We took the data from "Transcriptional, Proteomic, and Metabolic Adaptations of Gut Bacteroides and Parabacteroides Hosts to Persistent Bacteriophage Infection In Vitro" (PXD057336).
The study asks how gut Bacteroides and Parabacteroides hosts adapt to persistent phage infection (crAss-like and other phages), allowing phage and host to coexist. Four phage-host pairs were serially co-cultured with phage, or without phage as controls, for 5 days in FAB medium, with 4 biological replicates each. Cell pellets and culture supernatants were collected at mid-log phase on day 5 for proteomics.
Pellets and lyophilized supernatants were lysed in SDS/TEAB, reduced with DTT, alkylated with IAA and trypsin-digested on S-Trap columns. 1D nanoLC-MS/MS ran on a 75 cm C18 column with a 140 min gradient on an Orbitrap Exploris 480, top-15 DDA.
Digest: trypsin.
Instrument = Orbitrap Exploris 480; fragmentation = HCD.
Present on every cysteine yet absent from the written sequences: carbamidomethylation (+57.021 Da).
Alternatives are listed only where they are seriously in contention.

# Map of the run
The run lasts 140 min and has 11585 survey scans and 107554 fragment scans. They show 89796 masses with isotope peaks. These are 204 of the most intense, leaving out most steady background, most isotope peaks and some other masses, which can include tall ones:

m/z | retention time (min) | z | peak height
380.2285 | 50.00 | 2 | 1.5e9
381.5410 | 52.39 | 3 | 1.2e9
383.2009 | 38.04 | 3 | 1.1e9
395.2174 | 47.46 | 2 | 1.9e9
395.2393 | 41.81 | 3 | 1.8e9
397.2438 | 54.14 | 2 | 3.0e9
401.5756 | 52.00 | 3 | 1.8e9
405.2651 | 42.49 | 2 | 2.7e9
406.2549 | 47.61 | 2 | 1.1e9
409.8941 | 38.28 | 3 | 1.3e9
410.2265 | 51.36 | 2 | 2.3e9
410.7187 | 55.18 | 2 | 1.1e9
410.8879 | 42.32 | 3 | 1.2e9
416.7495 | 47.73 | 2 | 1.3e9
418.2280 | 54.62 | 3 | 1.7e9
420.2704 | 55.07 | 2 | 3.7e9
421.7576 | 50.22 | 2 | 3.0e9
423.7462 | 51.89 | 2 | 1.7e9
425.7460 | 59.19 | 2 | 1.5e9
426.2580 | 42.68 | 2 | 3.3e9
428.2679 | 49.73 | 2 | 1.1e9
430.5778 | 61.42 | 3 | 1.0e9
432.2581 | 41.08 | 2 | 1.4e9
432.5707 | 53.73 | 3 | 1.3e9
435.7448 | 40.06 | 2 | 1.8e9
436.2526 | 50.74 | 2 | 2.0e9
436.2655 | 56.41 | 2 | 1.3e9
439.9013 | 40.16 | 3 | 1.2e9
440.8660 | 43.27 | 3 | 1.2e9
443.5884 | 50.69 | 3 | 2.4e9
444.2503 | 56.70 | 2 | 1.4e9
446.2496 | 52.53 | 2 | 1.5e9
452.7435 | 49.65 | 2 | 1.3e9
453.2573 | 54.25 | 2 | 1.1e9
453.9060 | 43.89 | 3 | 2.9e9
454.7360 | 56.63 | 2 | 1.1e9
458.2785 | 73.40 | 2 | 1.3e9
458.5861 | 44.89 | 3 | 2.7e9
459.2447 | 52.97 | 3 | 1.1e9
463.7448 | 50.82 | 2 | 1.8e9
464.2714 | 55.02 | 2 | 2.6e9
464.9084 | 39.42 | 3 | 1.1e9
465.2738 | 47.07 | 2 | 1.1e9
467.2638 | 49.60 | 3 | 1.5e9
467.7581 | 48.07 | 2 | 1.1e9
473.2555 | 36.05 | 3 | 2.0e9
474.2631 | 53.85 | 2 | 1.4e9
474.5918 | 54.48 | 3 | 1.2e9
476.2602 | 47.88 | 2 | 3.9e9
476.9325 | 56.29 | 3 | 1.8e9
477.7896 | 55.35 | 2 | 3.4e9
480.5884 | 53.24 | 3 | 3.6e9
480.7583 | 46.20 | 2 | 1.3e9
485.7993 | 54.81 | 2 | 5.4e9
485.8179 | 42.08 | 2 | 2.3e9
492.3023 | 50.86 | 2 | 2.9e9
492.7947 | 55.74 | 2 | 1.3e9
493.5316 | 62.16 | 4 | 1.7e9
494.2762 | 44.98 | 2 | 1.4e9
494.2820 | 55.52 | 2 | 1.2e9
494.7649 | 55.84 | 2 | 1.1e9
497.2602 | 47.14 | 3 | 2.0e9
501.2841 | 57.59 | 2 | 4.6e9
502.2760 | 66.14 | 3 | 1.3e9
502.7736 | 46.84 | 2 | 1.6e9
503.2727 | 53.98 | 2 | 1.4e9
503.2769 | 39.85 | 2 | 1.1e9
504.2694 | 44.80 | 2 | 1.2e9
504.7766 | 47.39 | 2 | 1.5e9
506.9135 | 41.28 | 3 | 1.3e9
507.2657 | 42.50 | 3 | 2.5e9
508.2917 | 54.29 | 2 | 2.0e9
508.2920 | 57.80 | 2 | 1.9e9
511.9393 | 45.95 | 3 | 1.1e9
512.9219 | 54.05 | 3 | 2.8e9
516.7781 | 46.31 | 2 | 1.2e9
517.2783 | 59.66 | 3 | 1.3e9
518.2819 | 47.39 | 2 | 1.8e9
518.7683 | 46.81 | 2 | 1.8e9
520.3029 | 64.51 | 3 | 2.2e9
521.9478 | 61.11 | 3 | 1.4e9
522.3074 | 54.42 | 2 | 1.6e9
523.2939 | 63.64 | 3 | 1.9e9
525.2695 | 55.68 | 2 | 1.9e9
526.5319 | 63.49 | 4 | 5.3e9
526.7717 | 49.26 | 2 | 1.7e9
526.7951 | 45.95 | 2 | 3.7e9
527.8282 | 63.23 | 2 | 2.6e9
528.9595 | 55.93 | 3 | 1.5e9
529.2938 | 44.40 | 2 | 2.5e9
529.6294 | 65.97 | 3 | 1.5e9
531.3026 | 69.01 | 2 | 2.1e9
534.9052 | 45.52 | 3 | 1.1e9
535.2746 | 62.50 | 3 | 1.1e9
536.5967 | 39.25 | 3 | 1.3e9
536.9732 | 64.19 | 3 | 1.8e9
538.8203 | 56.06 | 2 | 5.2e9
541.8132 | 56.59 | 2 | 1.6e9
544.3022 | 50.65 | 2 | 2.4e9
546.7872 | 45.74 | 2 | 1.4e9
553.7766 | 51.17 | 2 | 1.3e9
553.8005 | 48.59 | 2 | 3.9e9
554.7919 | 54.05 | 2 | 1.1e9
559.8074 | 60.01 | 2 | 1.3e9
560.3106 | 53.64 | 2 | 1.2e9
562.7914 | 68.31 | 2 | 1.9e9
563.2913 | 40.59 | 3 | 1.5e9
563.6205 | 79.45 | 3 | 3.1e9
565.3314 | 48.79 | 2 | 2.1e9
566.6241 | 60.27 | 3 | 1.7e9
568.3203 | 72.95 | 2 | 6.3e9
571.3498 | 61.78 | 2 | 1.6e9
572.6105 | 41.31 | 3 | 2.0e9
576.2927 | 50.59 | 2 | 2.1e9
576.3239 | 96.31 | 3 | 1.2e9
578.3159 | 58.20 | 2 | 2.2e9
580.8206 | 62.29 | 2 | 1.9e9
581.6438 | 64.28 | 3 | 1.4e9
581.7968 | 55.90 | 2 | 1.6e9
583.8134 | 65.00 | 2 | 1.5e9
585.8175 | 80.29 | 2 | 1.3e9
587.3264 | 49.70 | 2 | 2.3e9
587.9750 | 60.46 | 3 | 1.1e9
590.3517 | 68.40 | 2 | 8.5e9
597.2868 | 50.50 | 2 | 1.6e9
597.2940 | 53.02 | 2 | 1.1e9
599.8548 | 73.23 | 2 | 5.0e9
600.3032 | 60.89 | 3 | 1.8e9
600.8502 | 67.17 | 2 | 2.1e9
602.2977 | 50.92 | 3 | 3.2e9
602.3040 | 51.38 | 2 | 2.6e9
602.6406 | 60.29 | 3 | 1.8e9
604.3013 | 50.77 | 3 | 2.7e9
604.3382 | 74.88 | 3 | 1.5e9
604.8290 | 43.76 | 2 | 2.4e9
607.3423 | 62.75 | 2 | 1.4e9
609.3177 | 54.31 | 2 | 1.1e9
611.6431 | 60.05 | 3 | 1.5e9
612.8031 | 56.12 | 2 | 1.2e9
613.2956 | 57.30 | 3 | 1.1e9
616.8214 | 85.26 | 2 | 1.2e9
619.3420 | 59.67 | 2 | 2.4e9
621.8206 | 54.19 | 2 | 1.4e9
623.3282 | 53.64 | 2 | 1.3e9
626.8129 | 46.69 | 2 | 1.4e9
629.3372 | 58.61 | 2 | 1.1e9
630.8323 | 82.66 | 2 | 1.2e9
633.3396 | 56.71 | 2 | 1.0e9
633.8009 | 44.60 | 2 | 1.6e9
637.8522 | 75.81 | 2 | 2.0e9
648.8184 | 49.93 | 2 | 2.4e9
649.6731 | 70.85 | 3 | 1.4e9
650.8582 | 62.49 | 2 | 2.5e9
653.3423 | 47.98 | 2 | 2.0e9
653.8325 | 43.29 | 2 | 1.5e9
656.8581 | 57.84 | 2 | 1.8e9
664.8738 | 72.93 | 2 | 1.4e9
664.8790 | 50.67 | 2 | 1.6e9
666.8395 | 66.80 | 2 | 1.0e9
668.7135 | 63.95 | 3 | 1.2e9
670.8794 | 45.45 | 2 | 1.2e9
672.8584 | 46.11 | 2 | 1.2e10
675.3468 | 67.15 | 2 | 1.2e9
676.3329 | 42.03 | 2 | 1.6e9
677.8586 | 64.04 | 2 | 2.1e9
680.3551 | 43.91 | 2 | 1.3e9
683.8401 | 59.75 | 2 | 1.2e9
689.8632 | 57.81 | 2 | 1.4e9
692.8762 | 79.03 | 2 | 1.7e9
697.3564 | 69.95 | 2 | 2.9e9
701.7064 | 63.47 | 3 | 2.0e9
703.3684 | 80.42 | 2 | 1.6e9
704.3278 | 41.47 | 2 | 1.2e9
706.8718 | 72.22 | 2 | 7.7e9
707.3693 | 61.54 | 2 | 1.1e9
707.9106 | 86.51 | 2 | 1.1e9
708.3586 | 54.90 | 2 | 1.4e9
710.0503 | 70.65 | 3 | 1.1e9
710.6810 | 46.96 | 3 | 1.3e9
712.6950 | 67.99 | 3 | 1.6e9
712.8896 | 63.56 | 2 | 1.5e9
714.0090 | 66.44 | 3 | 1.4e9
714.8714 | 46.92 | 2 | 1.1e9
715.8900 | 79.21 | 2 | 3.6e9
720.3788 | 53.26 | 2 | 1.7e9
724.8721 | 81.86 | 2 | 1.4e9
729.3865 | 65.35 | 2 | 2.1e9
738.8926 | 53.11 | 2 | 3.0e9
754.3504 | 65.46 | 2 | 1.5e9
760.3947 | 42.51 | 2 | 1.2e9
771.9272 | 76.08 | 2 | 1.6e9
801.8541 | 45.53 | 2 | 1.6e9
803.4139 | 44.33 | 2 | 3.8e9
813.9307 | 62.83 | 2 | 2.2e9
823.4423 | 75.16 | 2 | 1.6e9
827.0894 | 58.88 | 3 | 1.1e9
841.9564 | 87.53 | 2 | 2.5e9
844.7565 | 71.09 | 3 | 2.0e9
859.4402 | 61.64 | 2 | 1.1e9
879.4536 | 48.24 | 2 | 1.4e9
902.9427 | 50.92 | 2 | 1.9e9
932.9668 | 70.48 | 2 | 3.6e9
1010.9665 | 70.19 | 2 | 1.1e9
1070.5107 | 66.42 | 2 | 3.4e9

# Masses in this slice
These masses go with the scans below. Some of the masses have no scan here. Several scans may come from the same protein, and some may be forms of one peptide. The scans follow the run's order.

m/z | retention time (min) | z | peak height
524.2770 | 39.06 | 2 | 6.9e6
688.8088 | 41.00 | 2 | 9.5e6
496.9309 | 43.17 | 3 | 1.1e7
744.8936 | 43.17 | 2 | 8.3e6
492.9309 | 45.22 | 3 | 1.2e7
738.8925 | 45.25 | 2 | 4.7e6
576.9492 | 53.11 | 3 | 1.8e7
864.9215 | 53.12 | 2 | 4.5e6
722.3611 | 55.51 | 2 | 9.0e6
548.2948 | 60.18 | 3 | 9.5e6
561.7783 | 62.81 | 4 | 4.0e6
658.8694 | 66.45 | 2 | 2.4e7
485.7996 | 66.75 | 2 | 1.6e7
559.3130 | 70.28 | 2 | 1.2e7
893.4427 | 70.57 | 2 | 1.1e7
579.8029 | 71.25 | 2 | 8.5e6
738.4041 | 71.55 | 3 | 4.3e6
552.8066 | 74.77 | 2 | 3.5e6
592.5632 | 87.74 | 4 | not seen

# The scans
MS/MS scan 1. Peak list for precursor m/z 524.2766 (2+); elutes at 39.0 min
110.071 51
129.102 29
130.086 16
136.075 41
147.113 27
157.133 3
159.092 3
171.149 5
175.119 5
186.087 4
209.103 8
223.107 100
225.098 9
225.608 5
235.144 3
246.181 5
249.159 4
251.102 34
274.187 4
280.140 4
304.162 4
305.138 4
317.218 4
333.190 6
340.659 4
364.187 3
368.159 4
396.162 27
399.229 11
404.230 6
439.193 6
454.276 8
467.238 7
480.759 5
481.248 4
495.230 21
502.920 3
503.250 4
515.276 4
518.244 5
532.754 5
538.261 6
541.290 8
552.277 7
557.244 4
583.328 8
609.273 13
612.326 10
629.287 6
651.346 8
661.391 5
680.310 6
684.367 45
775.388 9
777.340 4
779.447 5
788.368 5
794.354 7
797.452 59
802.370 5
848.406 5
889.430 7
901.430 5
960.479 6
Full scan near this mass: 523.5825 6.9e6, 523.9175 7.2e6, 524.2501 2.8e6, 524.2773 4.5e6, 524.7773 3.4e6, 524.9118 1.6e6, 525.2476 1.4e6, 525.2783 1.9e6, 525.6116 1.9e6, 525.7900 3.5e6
Proposed peptides:
1. SYLTEHAVK (very strong)
From: Pyridine nucleotide-disulfide oxidoreductase (DWX27_07915, A0AAQ0RTG6, Bacteroides intestinalis)
Peak identities:
- imm. H, 110.071
- y1-H2O, 129.102
- y1-NH3, 130.086
- imm. Y, 136.075
- y1, 147.113
- HA internal, 209.103
- a2, 223.107
- y2, 246.181
- b2, 251.102
- y3, 317.218
- b3, 364.187
- TEH internal, 368.159
- y7^2+, 399.229
- TEHA internal, 439.193
- y4, 454.276
- y8^2+, 480.759
- p-H2O^2+, 515.276
- y6, 684.367
- y7-H2O, 779.447
- y7, 797.452
- b7, 802.370
Apparently also in the isolation window: HSGNVNANYAHAWK/3 at m/z 523.58, with b2 225.098, y2 333.190, b4 396.162, y3 404.230, b5 495.230, y4 541.290, b6 609.273, y5 612.326, b7 680.310, y6 775.388, b8 794.354, y7 889.430

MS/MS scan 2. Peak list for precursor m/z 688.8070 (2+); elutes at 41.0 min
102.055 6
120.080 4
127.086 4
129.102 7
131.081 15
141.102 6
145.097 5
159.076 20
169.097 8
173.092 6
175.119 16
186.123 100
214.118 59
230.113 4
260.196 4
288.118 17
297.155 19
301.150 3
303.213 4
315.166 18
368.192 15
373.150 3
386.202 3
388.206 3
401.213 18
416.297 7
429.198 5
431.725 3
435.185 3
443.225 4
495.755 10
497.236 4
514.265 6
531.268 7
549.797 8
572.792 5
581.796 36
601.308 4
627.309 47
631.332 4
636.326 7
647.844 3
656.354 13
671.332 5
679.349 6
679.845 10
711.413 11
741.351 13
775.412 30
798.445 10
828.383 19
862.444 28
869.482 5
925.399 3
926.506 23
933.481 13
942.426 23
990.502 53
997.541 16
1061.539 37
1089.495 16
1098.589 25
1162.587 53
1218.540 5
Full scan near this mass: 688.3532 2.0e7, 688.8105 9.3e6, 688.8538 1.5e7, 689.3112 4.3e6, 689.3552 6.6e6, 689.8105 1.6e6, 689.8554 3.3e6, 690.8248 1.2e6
Proposed peptides:
1. SAEFNSNPEPER (very strong)
From: HAD family hydrolase (DWX27_18820, A0A412P239, Bacteroides intestinalis)
Peak identities:
- imm. E, 102.055
- imm. F, 120.080
- a2, 131.081
- b2, 159.076
- y1, 175.119
- b3, 288.118
- y3, 401.213
- b4, 435.185
- y5, 627.309
- y6, 741.351
- y7, 828.383
- y8-NH3, 925.399
- y8, 942.426
- y9, 1089.495
- y10, 1218.540
Apparently also in the isolation window: NVTAGASPM[Oxidation]DIKR/2 at m/z 688.35, with b2 214.118, y2 303.213, b3 315.166, b4 386.202, y3 416.297, b5 443.225, y6 775.412, y7 862.444, y8 933.481, y9 990.502, y10 1061.539, y11 1162.587

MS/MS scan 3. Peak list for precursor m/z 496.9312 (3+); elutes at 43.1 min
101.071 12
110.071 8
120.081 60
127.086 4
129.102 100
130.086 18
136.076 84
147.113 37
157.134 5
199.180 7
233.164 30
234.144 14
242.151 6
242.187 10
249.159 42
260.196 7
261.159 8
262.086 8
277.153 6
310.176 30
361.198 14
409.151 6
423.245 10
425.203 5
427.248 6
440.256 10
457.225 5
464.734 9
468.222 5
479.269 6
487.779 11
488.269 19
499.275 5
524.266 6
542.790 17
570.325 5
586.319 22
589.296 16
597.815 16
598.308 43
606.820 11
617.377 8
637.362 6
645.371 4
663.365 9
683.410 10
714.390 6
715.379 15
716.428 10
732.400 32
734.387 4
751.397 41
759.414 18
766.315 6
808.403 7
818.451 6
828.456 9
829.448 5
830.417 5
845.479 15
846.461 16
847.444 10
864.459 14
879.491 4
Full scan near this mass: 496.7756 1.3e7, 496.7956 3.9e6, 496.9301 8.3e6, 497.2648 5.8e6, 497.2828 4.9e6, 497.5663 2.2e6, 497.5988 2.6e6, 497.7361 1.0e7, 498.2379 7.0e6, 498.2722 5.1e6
Proposed peptides:
1. YLQSSGHSQIQLK (very strong)
From: HAD family hydrolase (DWX27_18820, A0A412P239, Bacteroides intestinalis)
Peak identities:
- imm. Q, 101.071
- imm. H, 110.071
- y1-H2O, 129.102
- y1-NH3, 130.086
- imm. Y, 136.076
- y1, 147.113
- a2, 249.159
- y2, 260.196
- b2, 277.153
- y7^2+, 427.248
- y9^2+, 499.275
- y10^2+, 542.790
- y11-H2O^2+, 597.815
- y11-NH3^2+, 598.308
- y11^2+, 606.820
- y12^2+, 663.365
- y6, 716.428
Apparently also in the isolation window: LKNIVDYK/2 at m/z 496.79, with b2 242.187, y2 310.176, y3 425.203, y4 524.266, b6 683.410, y6 751.397, y7 879.491

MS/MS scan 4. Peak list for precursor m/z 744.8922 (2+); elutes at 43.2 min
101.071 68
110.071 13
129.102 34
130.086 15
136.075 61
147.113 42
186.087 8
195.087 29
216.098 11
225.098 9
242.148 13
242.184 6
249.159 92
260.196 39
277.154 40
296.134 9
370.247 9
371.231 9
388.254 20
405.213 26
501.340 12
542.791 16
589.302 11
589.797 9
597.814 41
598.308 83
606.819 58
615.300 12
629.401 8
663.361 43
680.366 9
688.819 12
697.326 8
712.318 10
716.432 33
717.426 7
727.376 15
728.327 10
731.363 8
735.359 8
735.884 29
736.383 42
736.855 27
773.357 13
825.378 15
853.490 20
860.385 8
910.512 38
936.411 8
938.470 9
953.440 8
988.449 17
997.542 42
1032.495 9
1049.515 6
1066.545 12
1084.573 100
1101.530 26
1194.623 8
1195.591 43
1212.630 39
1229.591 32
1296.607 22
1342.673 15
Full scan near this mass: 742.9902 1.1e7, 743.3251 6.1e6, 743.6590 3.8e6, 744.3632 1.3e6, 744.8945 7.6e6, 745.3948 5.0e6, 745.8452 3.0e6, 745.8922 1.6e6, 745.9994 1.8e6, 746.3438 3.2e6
The same neutral mass as scan 3, at another charge and at about the same time. Shared peaks include that scan's b2, y1, y2, y6, y10^2+, y11^2+ and y12^2+.
Proposed peptides:
1. YLQSSGHSQIQLK (very strong)
From: HAD family hydrolase (DWX27_18820, A0A412P239, Bacteroides intestinalis)
Peak identities:
- imm. Q, 101.071
- imm. H, 110.071
- y1-H2O, 129.102
- y1-NH3, 130.086
- imm. Y, 136.075
- y1, 147.113
- GH internal, 195.087
- QS internal, 216.098
- HS internal, 225.098
- LQ internal, 242.148
- y2-H2O, 242.184
- a2, 249.159
- y2, 260.196
- b2, 277.154
- y3-H2O, 370.247
- y3-NH3, 371.231
- y3, 388.254
- b3, 405.213
- y4, 501.340
- y10^2+, 542.791
- y11-H2O^2+, 597.814
- y11-NH3^2+, 598.308
- y11^2+, 606.819
- b11^2+, 615.300
- y5, 629.401
- y12^2+, 663.361
- y6, 716.432
- p-H2O^2+, 735.884
- p-NH3^2+, 736.383
- b7, 773.357
- y7, 853.490
- b8, 860.385
- y8, 910.512
- b9, 988.449
- y9, 997.542
- y10, 1084.573
- b10, 1101.530
- y11-H2O, 1194.623
- y11, 1212.630
- b11, 1229.591
- b12, 1342.673

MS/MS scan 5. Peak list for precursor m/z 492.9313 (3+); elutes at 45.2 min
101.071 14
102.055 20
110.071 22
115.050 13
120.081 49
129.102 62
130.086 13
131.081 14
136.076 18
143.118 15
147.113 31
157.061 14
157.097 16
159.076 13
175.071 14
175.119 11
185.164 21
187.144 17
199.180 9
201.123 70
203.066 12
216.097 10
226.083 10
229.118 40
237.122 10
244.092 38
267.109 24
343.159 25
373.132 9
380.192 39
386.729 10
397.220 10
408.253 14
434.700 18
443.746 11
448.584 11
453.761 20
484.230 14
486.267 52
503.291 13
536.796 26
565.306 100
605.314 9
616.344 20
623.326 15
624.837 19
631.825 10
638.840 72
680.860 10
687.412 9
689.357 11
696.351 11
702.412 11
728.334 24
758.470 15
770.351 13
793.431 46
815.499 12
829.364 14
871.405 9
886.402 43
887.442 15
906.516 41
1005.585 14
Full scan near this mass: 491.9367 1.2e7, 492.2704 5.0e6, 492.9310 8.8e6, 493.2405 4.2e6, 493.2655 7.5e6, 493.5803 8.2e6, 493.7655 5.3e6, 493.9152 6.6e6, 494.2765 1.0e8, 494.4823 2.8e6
Proposed peptides:
1. VENEVIGIHPQNK (very strong)
From: Pyridine nucleotide-disulfide oxidoreductase (DWX27_07915, A0AAQ0RTG6, Bacteroides intestinalis)
Peak identities:
- imm. Q, 101.071
- imm. E, 102.055
- imm. H, 110.071
- y1-H2O, 129.102
- y1-NH3, 130.086
- y2^2+, 131.081
- y1, 147.113
- a2, 201.123
- b2, 229.118
- b3, 343.159
- ENE internal, 373.132
- y7^2+, 397.220
- y8^2+, 453.761
- y4, 486.267
- y9^2+, 503.291
- y5, 623.326
- y11^2+, 624.837
- y12^2+, 689.357
- y7, 793.431
- y8, 906.516
- y9, 1005.585

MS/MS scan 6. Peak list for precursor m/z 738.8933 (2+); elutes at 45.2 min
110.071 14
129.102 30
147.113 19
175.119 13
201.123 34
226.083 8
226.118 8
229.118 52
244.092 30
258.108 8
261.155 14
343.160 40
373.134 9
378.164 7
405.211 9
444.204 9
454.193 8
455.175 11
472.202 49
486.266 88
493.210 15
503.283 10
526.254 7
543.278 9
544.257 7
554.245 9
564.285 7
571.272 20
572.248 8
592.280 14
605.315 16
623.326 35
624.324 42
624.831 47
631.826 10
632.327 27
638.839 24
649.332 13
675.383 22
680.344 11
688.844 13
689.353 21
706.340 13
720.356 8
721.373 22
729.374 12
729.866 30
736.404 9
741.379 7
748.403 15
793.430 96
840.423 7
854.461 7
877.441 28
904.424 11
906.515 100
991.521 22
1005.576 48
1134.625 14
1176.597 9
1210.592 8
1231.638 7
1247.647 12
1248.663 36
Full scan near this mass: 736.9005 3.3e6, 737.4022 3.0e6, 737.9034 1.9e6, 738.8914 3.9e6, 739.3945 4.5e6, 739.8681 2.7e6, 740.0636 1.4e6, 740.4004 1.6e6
Same neutral mass as scan 5, in a different charge state and at about the same time. The peaks in common include that scan's y1, y4, y5, y7, y8, y9, y11^2+ and y12^2+.
Proposed peptides:
1. VENEVIGIHPQNK (very strong)
From: Pyridine nucleotide-disulfide oxidoreductase (DWX27_07915, A0AAQ0RTG6, Bacteroides intestinalis)
Peak identities:
- imm. H, 110.071
- y1-H2O, 129.102
- y1, 147.113
- a2, 201.123
- EN-H2O internal, 226.083
- PQ internal, 226.118
- b2, 229.118
- EN internal, 244.092
- y2, 261.155
- b3, 343.160
- ENE internal, 373.134
- a4, 444.204
- b4-H2O, 454.193
- b4-NH3, 455.175
- b4, 472.202
- y4, 486.266
- a5, 543.278
- b5-NH3, 554.245
- b5, 571.272
- y5, 623.326
- y11^2+, 624.831
- y12^2+, 689.353
- y6, 736.404
- b7, 741.379
- y7, 793.430
- b8, 854.461
- y8, 906.515
- b9, 991.521
- y9, 1005.576
- y10, 1134.625
- y11-NH3, 1231.638
- y11, 1248.663

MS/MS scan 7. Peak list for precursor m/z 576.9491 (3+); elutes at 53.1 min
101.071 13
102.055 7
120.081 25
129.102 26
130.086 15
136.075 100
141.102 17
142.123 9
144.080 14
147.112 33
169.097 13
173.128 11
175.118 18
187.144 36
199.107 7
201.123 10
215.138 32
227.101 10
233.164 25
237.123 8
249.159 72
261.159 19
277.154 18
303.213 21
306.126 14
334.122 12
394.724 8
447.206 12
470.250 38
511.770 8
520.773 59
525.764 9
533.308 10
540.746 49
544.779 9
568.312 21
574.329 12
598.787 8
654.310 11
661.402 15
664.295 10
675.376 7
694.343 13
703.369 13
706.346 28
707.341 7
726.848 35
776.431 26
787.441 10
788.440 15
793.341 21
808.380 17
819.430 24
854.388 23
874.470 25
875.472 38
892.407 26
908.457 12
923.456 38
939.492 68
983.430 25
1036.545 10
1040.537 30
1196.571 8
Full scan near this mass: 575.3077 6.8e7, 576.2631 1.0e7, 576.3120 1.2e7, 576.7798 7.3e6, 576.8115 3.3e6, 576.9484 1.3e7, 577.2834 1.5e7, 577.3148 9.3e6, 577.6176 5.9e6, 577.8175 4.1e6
Proposed peptides:
1. LYGAQCIGYEGVDKR (very strong)
From: Pyridine nucleotide-disulfide oxidoreductase (DWX27_07915, A0AAQ0RTG6, Bacteroides intestinalis)
Peak identities:
- imm. Q, 101.071
- imm. E, 102.055
- imm. Y, 136.075
- y1, 175.118
- a2, 249.159
- b2, 277.154
- y2, 303.213
- y5, 574.329
- y10^2+, 598.787
- y11-NH3^2+, 654.310
- y6, 703.369
- y13^2+, 726.848
- y14^2+, 808.380
- y8, 923.456
- y9, 1036.545
- y10, 1196.571

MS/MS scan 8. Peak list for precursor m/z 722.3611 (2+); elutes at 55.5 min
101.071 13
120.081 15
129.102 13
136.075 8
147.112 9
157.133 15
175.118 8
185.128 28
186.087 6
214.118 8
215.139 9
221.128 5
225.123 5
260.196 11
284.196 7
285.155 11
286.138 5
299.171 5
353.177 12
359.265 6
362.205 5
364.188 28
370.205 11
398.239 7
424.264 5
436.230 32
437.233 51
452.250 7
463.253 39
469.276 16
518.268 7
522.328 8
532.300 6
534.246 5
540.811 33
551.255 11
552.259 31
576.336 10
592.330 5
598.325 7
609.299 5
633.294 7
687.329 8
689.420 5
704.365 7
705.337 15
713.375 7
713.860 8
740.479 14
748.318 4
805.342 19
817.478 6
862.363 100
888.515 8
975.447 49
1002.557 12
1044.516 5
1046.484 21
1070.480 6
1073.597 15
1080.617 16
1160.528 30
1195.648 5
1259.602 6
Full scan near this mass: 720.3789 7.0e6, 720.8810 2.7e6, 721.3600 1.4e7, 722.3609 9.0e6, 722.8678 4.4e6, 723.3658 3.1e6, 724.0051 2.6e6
Proposed peptides:
1. ALVNALGGDDNAGTR (very strong)
From: Susd and RagB outer membrane lipoprotein (BILFYP9_02077, A0A6N2UK23, Bacteroides intestinalis)
Peak identities:
- a2, 157.133
- y1, 175.118
- b2, 185.128
- b3, 284.196
- VNA internal, 285.155
- NAL internal, 299.171
- b4, 398.239
- b5-NH3, 452.250
- b5, 469.276
- y5, 518.268
- y6, 633.294
- y7, 748.318
- y8, 805.342
- y9, 862.363
- y10, 975.447
- y11, 1046.484
- y12, 1160.528
- y13, 1259.602

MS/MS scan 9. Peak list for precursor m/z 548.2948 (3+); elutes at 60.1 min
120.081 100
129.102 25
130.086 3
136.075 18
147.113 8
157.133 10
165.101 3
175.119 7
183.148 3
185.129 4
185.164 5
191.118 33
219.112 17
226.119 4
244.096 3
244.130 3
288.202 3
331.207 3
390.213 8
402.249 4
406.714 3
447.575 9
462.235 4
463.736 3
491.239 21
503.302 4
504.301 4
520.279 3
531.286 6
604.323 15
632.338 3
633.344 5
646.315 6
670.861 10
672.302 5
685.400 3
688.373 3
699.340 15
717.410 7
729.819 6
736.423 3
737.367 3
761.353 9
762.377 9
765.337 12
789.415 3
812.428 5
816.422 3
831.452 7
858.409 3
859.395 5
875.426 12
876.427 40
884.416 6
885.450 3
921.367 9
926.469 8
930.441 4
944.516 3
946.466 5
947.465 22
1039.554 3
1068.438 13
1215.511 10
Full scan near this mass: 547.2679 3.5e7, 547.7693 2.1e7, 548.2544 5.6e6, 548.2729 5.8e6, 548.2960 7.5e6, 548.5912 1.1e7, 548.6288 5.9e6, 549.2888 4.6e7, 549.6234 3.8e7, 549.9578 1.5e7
Proposed peptides:
1. TERPTNLNLLCGVR (very strong)
From: Porin family protein (EAJ06_16345, A0A415A1S8, Bacteroides intestinalis)
Peak identities:
- y1, 175.119
- y3, 331.207
- b7^2+, 406.714
- b8^2+, 463.736
- y4, 491.239
- b9^2+, 520.279
- y5, 604.323
- b6, 699.340
- y6, 717.410
- b7, 812.428
- y7, 831.452
- b8, 926.469
- b9, 1039.554
Apparently also in the isolation window: IADKFFCDDEINR/3 at m/z 548.26, with b2 185.129, y3 402.249, y4 531.286, y5 646.315, y7 921.367, y8 1068.438, y9 1215.511

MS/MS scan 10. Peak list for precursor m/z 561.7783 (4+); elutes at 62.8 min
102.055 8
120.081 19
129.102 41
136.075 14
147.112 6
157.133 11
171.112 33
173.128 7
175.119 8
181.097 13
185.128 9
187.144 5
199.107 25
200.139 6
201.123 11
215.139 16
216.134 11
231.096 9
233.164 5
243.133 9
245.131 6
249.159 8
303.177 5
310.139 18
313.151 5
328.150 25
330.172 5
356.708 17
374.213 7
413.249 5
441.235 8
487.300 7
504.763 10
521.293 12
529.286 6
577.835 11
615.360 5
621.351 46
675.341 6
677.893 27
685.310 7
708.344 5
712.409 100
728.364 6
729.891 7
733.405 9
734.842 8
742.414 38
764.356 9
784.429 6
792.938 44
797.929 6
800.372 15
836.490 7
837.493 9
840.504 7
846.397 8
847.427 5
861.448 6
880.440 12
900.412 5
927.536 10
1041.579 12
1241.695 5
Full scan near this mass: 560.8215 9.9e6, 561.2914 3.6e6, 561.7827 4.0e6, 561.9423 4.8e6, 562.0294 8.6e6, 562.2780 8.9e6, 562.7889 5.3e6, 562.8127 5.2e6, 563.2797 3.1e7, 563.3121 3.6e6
Proposed peptides:
1. IALFAEPTVSHHFDTDSQTK (strong)
From: Porin family protein (EAJ06_16345, A0A415A1S8, Bacteroides intestinalis)
Peak identities:
- imm. E, 102.055
- imm. F, 120.081
- y1-H2O, 129.102
- y1, 147.112
- a2, 157.133
- b2, 185.128
- b7, 742.414
- y14^2+, 800.372
- y16^2+, 900.412

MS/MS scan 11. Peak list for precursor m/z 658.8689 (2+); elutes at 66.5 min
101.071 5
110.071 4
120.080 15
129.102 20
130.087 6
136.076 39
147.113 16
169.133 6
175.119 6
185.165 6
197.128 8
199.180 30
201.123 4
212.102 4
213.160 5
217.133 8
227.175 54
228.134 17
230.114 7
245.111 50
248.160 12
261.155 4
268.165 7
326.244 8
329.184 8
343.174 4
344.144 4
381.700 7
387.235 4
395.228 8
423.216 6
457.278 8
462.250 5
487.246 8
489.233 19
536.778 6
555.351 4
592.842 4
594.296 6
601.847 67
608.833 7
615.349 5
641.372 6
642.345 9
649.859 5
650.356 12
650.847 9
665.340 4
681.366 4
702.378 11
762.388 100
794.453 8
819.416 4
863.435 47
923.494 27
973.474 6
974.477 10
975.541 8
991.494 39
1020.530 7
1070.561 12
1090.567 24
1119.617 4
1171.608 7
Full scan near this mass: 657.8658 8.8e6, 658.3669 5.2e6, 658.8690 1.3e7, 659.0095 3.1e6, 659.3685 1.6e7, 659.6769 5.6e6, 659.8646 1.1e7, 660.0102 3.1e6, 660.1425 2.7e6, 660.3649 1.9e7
Proposed peptides:
1. LLVQTPASFGQR (very strong)
From: Pyridine nucleotide-disulfide oxidoreductase (DWX27_07915, A0AAQ0RTG6, Bacteroides intestinalis)
Peak identities:
- imm. Q, 101.071
- imm. F, 120.080
- y1, 175.119
- LV-CO internal, 185.165
- a2, 199.180
- QT-H2O internal, 212.102
- LV internal, 213.160
- b2, 227.175
- VQ internal, 228.134
- QT internal, 230.114
- b3, 326.244
- VQT internal, 329.184
- y3-NH3, 343.174
- y7^2+, 381.700
- y8-H2O^2+, 423.216
- y9-H2O^2+, 487.246
- y10-H2O^2+, 536.778
- b5, 555.351
- y5, 594.296
- p-H2O^2+, 649.859
- p-NH3^2+, 650.356
- y6, 665.340
- y7, 762.388
- y8, 863.435
- y9-H2O, 973.474
- y9-NH3, 974.477
- y9, 991.494
- y10, 1090.567

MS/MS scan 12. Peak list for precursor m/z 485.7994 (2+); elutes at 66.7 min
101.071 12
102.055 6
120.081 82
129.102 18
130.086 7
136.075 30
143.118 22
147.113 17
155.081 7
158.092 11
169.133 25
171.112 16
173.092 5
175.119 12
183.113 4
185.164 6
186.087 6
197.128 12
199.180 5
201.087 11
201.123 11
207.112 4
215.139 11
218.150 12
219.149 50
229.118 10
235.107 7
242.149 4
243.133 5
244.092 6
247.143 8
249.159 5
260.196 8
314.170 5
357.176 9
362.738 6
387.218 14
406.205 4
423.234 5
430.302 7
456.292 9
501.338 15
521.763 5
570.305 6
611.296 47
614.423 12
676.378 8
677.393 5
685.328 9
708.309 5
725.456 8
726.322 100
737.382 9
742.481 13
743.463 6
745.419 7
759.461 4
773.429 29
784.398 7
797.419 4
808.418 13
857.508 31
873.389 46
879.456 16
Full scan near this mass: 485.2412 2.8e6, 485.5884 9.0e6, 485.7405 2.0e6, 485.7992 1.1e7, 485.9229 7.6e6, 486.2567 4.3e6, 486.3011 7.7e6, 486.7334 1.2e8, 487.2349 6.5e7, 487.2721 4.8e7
Proposed peptides:
1. IDQIAGLIK (very strong)
From: Pyridine nucleotide-disulfide oxidoreductase (DWX27_07915, A0AAQ0RTG6, Bacteroides intestinalis)
Peak identities:
- imm. Q, 101.071
- y1-H2O, 129.102
- y1-NH3, 130.086
- y1, 147.113
- a2, 201.123
- b2, 229.118
- y2, 260.196
- b3, 357.176
- y4, 430.302
- y5, 501.338
- y6, 614.423
- y7-NH3, 725.456
- y7, 742.481
- y8, 857.508
Apparently also in the isolation window: VFDGMTFR/2 at m/z 486.73, with y1 175.119, b2 247.143, y3 423.234, y5 611.296, y6 726.322, y7 873.389

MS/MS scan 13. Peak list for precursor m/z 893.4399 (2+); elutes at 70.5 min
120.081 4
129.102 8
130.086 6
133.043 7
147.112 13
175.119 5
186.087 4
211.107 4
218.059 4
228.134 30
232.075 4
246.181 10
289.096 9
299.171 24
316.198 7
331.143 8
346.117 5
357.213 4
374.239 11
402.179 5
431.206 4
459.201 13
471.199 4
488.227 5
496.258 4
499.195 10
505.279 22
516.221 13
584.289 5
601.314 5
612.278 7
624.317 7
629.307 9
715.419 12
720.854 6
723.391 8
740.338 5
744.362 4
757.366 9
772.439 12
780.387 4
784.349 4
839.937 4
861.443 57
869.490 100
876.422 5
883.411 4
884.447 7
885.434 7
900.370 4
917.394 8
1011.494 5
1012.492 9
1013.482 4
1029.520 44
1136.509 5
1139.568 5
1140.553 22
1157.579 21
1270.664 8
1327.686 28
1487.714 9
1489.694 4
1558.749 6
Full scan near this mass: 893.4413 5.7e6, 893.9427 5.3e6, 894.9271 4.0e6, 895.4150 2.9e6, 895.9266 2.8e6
Proposed peptides:
1. INACGLQCPGPIMQVK (very strong)
From: Pyridine nucleotide-disulfide oxidoreductase (DWX27_07915, A0AAQ0RTG6, Bacteroides intestinalis)
Peak identities:
- y1-H2O, 129.102
- y1-NH3, 130.086
- imm. C(cam), 133.043
- y1, 147.112
- NA internal, 186.087
- b2-NH3, 211.107
- CG internal, 218.059
- b2, 228.134
- AC internal, 232.075
- y2, 246.181
- QC internal, 289.096
- b3, 299.171
- CGL internal, 331.143
- NAC internal, 346.117
- y3-NH3, 357.213
- y3, 374.239
- LQC internal, 402.179
- a4, 431.206
- b4, 459.201
- a5, 488.227
- PGPIM internal, 496.258
- b5-NH3, 499.195
- y4, 505.279
- b5, 516.221
- a6, 601.314
- b6-NH3, 612.278
- PGPIMQ internal, 624.317
- b6, 629.307
- y6, 715.419
- b7-NH3, 740.338
- y13^2+, 744.362
- b7, 757.366
- y7, 772.439
- y8, 869.490
- b8-NH3, 900.370
- b8, 917.394
- y9-NH3, 1012.492
- y9, 1029.520
- y10-NH3, 1140.553
- y10, 1157.579
- y11, 1270.664
- y12, 1327.686
- y13, 1487.714
- y14, 1558.749

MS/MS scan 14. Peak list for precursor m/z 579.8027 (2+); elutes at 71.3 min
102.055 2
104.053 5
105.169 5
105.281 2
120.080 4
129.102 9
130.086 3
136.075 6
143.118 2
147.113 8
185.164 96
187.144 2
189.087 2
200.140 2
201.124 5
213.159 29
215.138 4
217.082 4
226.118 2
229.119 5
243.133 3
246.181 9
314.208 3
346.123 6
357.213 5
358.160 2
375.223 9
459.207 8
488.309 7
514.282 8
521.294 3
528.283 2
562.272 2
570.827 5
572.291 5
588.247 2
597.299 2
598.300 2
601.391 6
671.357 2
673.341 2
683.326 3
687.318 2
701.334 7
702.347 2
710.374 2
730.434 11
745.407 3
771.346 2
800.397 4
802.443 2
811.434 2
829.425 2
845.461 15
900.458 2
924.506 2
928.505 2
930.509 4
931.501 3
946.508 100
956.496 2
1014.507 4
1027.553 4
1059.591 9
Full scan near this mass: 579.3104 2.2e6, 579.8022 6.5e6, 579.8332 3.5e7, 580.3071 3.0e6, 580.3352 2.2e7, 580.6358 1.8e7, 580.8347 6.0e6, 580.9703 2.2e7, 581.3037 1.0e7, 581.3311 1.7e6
Proposed peptides:
1. MPGAWEVLQK (strong)
From: HAD family hydrolase (DWX27_18820, A0A412P239, Bacteroides intestinalis)
Peak identities:
- imm. E, 102.055
- imm. M, 104.053
- y1-H2O, 129.102
- y1-NH3, 130.086
- y1, 147.113
- y9^2+, 514.282
- b7, 771.346
- y6, 802.443
- y8, 930.509
- y9, 1027.553
Apparently also in the isolation window: VITDELIEVK/2 at m/z 579.83, with b2 213.159, y2 246.181, b3 314.208, y3 375.223, y4 488.309, y5 601.391, b6 671.357, y6 730.434, y7 845.461, y8 946.508, y9 1059.591

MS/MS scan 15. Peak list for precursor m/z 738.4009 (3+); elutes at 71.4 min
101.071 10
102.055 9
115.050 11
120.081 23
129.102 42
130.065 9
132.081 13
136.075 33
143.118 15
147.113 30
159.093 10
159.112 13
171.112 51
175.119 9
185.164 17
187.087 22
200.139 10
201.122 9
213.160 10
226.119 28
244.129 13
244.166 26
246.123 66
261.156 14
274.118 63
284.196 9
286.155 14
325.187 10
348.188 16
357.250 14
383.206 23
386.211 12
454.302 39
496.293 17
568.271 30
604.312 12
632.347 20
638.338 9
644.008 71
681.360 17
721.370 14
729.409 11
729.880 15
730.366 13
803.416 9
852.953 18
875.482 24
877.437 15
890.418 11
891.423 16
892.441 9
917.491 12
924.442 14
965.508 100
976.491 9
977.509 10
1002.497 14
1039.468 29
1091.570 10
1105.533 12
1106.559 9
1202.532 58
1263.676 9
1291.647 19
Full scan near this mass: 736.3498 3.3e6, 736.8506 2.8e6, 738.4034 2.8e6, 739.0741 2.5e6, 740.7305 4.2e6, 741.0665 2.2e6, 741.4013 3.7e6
Proposed peptides:
1. VAIPQVNSIESTVSSSKEPLK (strong)
From: Pyridine nucleotide-disulfide oxidoreductase (DWX27_07915, A0AAQ0RTG6, Bacteroides intestinalis)
Peak identities:
- imm. Q, 101.071
- imm. E, 102.055
- y1-H2O, 129.102
- a2, 143.118
- y1, 147.113
- b2, 171.112
- b3, 284.196
- PQV internal, 325.187
- y3, 357.250
- y7-NH3^2+, 386.211
- y18^3+, 644.008
- y15^2+, 803.416
- y16^2+, 852.953
- y8, 875.482
- y18^2+, 965.508
- b19^2+, 977.509

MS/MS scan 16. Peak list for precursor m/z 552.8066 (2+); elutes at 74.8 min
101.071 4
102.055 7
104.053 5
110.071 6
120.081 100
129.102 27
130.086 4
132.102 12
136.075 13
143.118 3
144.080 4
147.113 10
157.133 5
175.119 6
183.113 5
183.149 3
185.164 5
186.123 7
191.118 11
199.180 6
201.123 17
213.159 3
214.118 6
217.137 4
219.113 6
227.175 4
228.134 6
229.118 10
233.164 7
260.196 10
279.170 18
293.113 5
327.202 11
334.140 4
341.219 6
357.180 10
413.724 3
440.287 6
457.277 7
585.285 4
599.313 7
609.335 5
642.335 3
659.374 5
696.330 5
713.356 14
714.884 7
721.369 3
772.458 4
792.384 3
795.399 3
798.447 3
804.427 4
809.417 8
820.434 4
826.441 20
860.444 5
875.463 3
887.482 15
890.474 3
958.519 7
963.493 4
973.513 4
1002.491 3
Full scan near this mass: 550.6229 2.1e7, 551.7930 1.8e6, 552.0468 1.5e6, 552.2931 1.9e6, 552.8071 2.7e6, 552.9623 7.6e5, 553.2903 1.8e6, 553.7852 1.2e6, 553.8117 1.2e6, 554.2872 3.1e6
Proposed peptides:
1. ADKANVNLFI (strong)
From: Pyridine nucleotide-disulfide oxidoreductase (DWX27_07915, A0AAQ0RTG6, Bacteroides intestinalis)
Peak identities:
- imm. F, 120.081
- y1, 132.102
- y2, 279.170
- VNL internal, 327.202
- b7^2+, 357.180
- b8^2+, 413.724
- b6, 599.313
- b7-NH3, 696.330
- b7, 713.356
- a8, 798.447
- b8-NH3, 809.417
- b8, 826.441
- b9, 973.513
Apparently also in the isolation window: FADLQEALAK/2 at m/z 553.29, with y1 147.113, b2 219.113, b3 334.140, y6 659.374, y7 772.458, y8 887.482, y9 958.519

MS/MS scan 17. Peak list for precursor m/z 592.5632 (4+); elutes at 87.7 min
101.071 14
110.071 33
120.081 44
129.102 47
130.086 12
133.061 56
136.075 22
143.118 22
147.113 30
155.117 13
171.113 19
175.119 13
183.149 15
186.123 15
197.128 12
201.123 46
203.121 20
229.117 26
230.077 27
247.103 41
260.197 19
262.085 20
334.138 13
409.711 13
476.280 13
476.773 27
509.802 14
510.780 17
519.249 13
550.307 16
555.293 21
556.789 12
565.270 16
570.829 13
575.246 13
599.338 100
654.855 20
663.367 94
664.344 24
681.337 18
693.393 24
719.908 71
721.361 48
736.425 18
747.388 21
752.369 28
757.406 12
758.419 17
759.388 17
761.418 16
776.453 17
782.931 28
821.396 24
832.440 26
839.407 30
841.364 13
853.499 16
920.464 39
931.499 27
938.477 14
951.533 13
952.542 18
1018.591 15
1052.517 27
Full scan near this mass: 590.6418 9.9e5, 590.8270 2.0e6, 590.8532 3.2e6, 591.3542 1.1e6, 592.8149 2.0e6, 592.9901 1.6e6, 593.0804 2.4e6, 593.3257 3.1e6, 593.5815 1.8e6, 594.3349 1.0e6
Proposed peptides: unassigned

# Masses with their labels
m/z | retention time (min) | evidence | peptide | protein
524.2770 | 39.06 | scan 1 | SYLTEHAVK | Pyridine nucleotide-disulfide oxidoreductase (A0AAQ0RTG6)
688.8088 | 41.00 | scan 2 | SAEFNSNPEPER | HAD family hydrolase (A0A412P239)
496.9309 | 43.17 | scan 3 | YLQSSGHSQIQLK | HAD family hydrolase (A0A412P239)
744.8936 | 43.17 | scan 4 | YLQSSGHSQIQLK | HAD family hydrolase (A0A412P239)
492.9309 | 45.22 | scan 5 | VENEVIGIHPQNK | Pyridine nucleotide-disulfide oxidoreductase (A0AAQ0RTG6)
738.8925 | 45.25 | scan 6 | VENEVIGIHPQNK | Pyridine nucleotide-disulfide oxidoreductase (A0AAQ0RTG6)
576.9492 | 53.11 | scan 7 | LYGAQCIGYEGVDKR | Pyridine nucleotide-disulfide oxidoreductase (A0AAQ0RTG6)
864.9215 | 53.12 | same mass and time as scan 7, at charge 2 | LYGAQCIGYEGVDKR | Pyridine nucleotide-disulfide oxidoreductase (A0AAQ0RTG6)
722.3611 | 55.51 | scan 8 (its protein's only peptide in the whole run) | ALVNALGGDDNAGTR | Susd and RagB outer membrane lipoprotein (A0A6N2UK23) (rests on one peptide)
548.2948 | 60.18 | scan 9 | TERPTNLNLLCGVR | Porin family protein (A0A415A1S8)
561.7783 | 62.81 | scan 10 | IALFAEPTVSHHFDTDSQTK | Porin family protein (A0A415A1S8)
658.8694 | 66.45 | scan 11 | LLVQTPASFGQR | Pyridine nucleotide-disulfide oxidoreductase (A0AAQ0RTG6)
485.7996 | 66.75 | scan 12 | IDQIAGLIK | Pyridine nucleotide-disulfide oxidoreductase (A0AAQ0RTG6)
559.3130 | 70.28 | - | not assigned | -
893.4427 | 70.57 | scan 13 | INACGLQCPGPIMQVK | Pyridine nucleotide-disulfide oxidoreductase (A0AAQ0RTG6)
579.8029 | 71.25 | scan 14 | MPGAWEVLQK | HAD family hydrolase (A0A412P239)
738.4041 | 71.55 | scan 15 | VAIPQVNSIESTVSSSKEPLK | Pyridine nucleotide-disulfide oxidoreductase (A0AAQ0RTG6)
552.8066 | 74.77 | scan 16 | ADKANVNLFI | Pyridine nucleotide-disulfide oxidoreductase (A0AAQ0RTG6)
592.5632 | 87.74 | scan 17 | not assigned | -

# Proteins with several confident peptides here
- Scans 1, 5, 6, 7, 11, 12, 13, 15 and 16: 8 peptides of Pyridine nucleotide-disulfide oxidoreductase (DWX27_07915, A0AAQ0RTG6, Bacteroides intestinalis). These scans cover residues 58-69, 76-88, 142-150, 388-411, 553-589 and 803-812 of its 812 residues.
- Scans 2, 3, 4 and 14: 3 peptides of HAD family hydrolase (DWX27_18820, A0A412P239, Bacteroides intestinalis). These scans cover residues 9-21 and 95-116 of its 248 residues.
- Scans 9 and 10: 2 peptides of Porin family protein (EAJ06_16345, A0A415A1S8, Bacteroides intestinalis). These scans cover residues 341-360 and 364-377 of its 380 residues.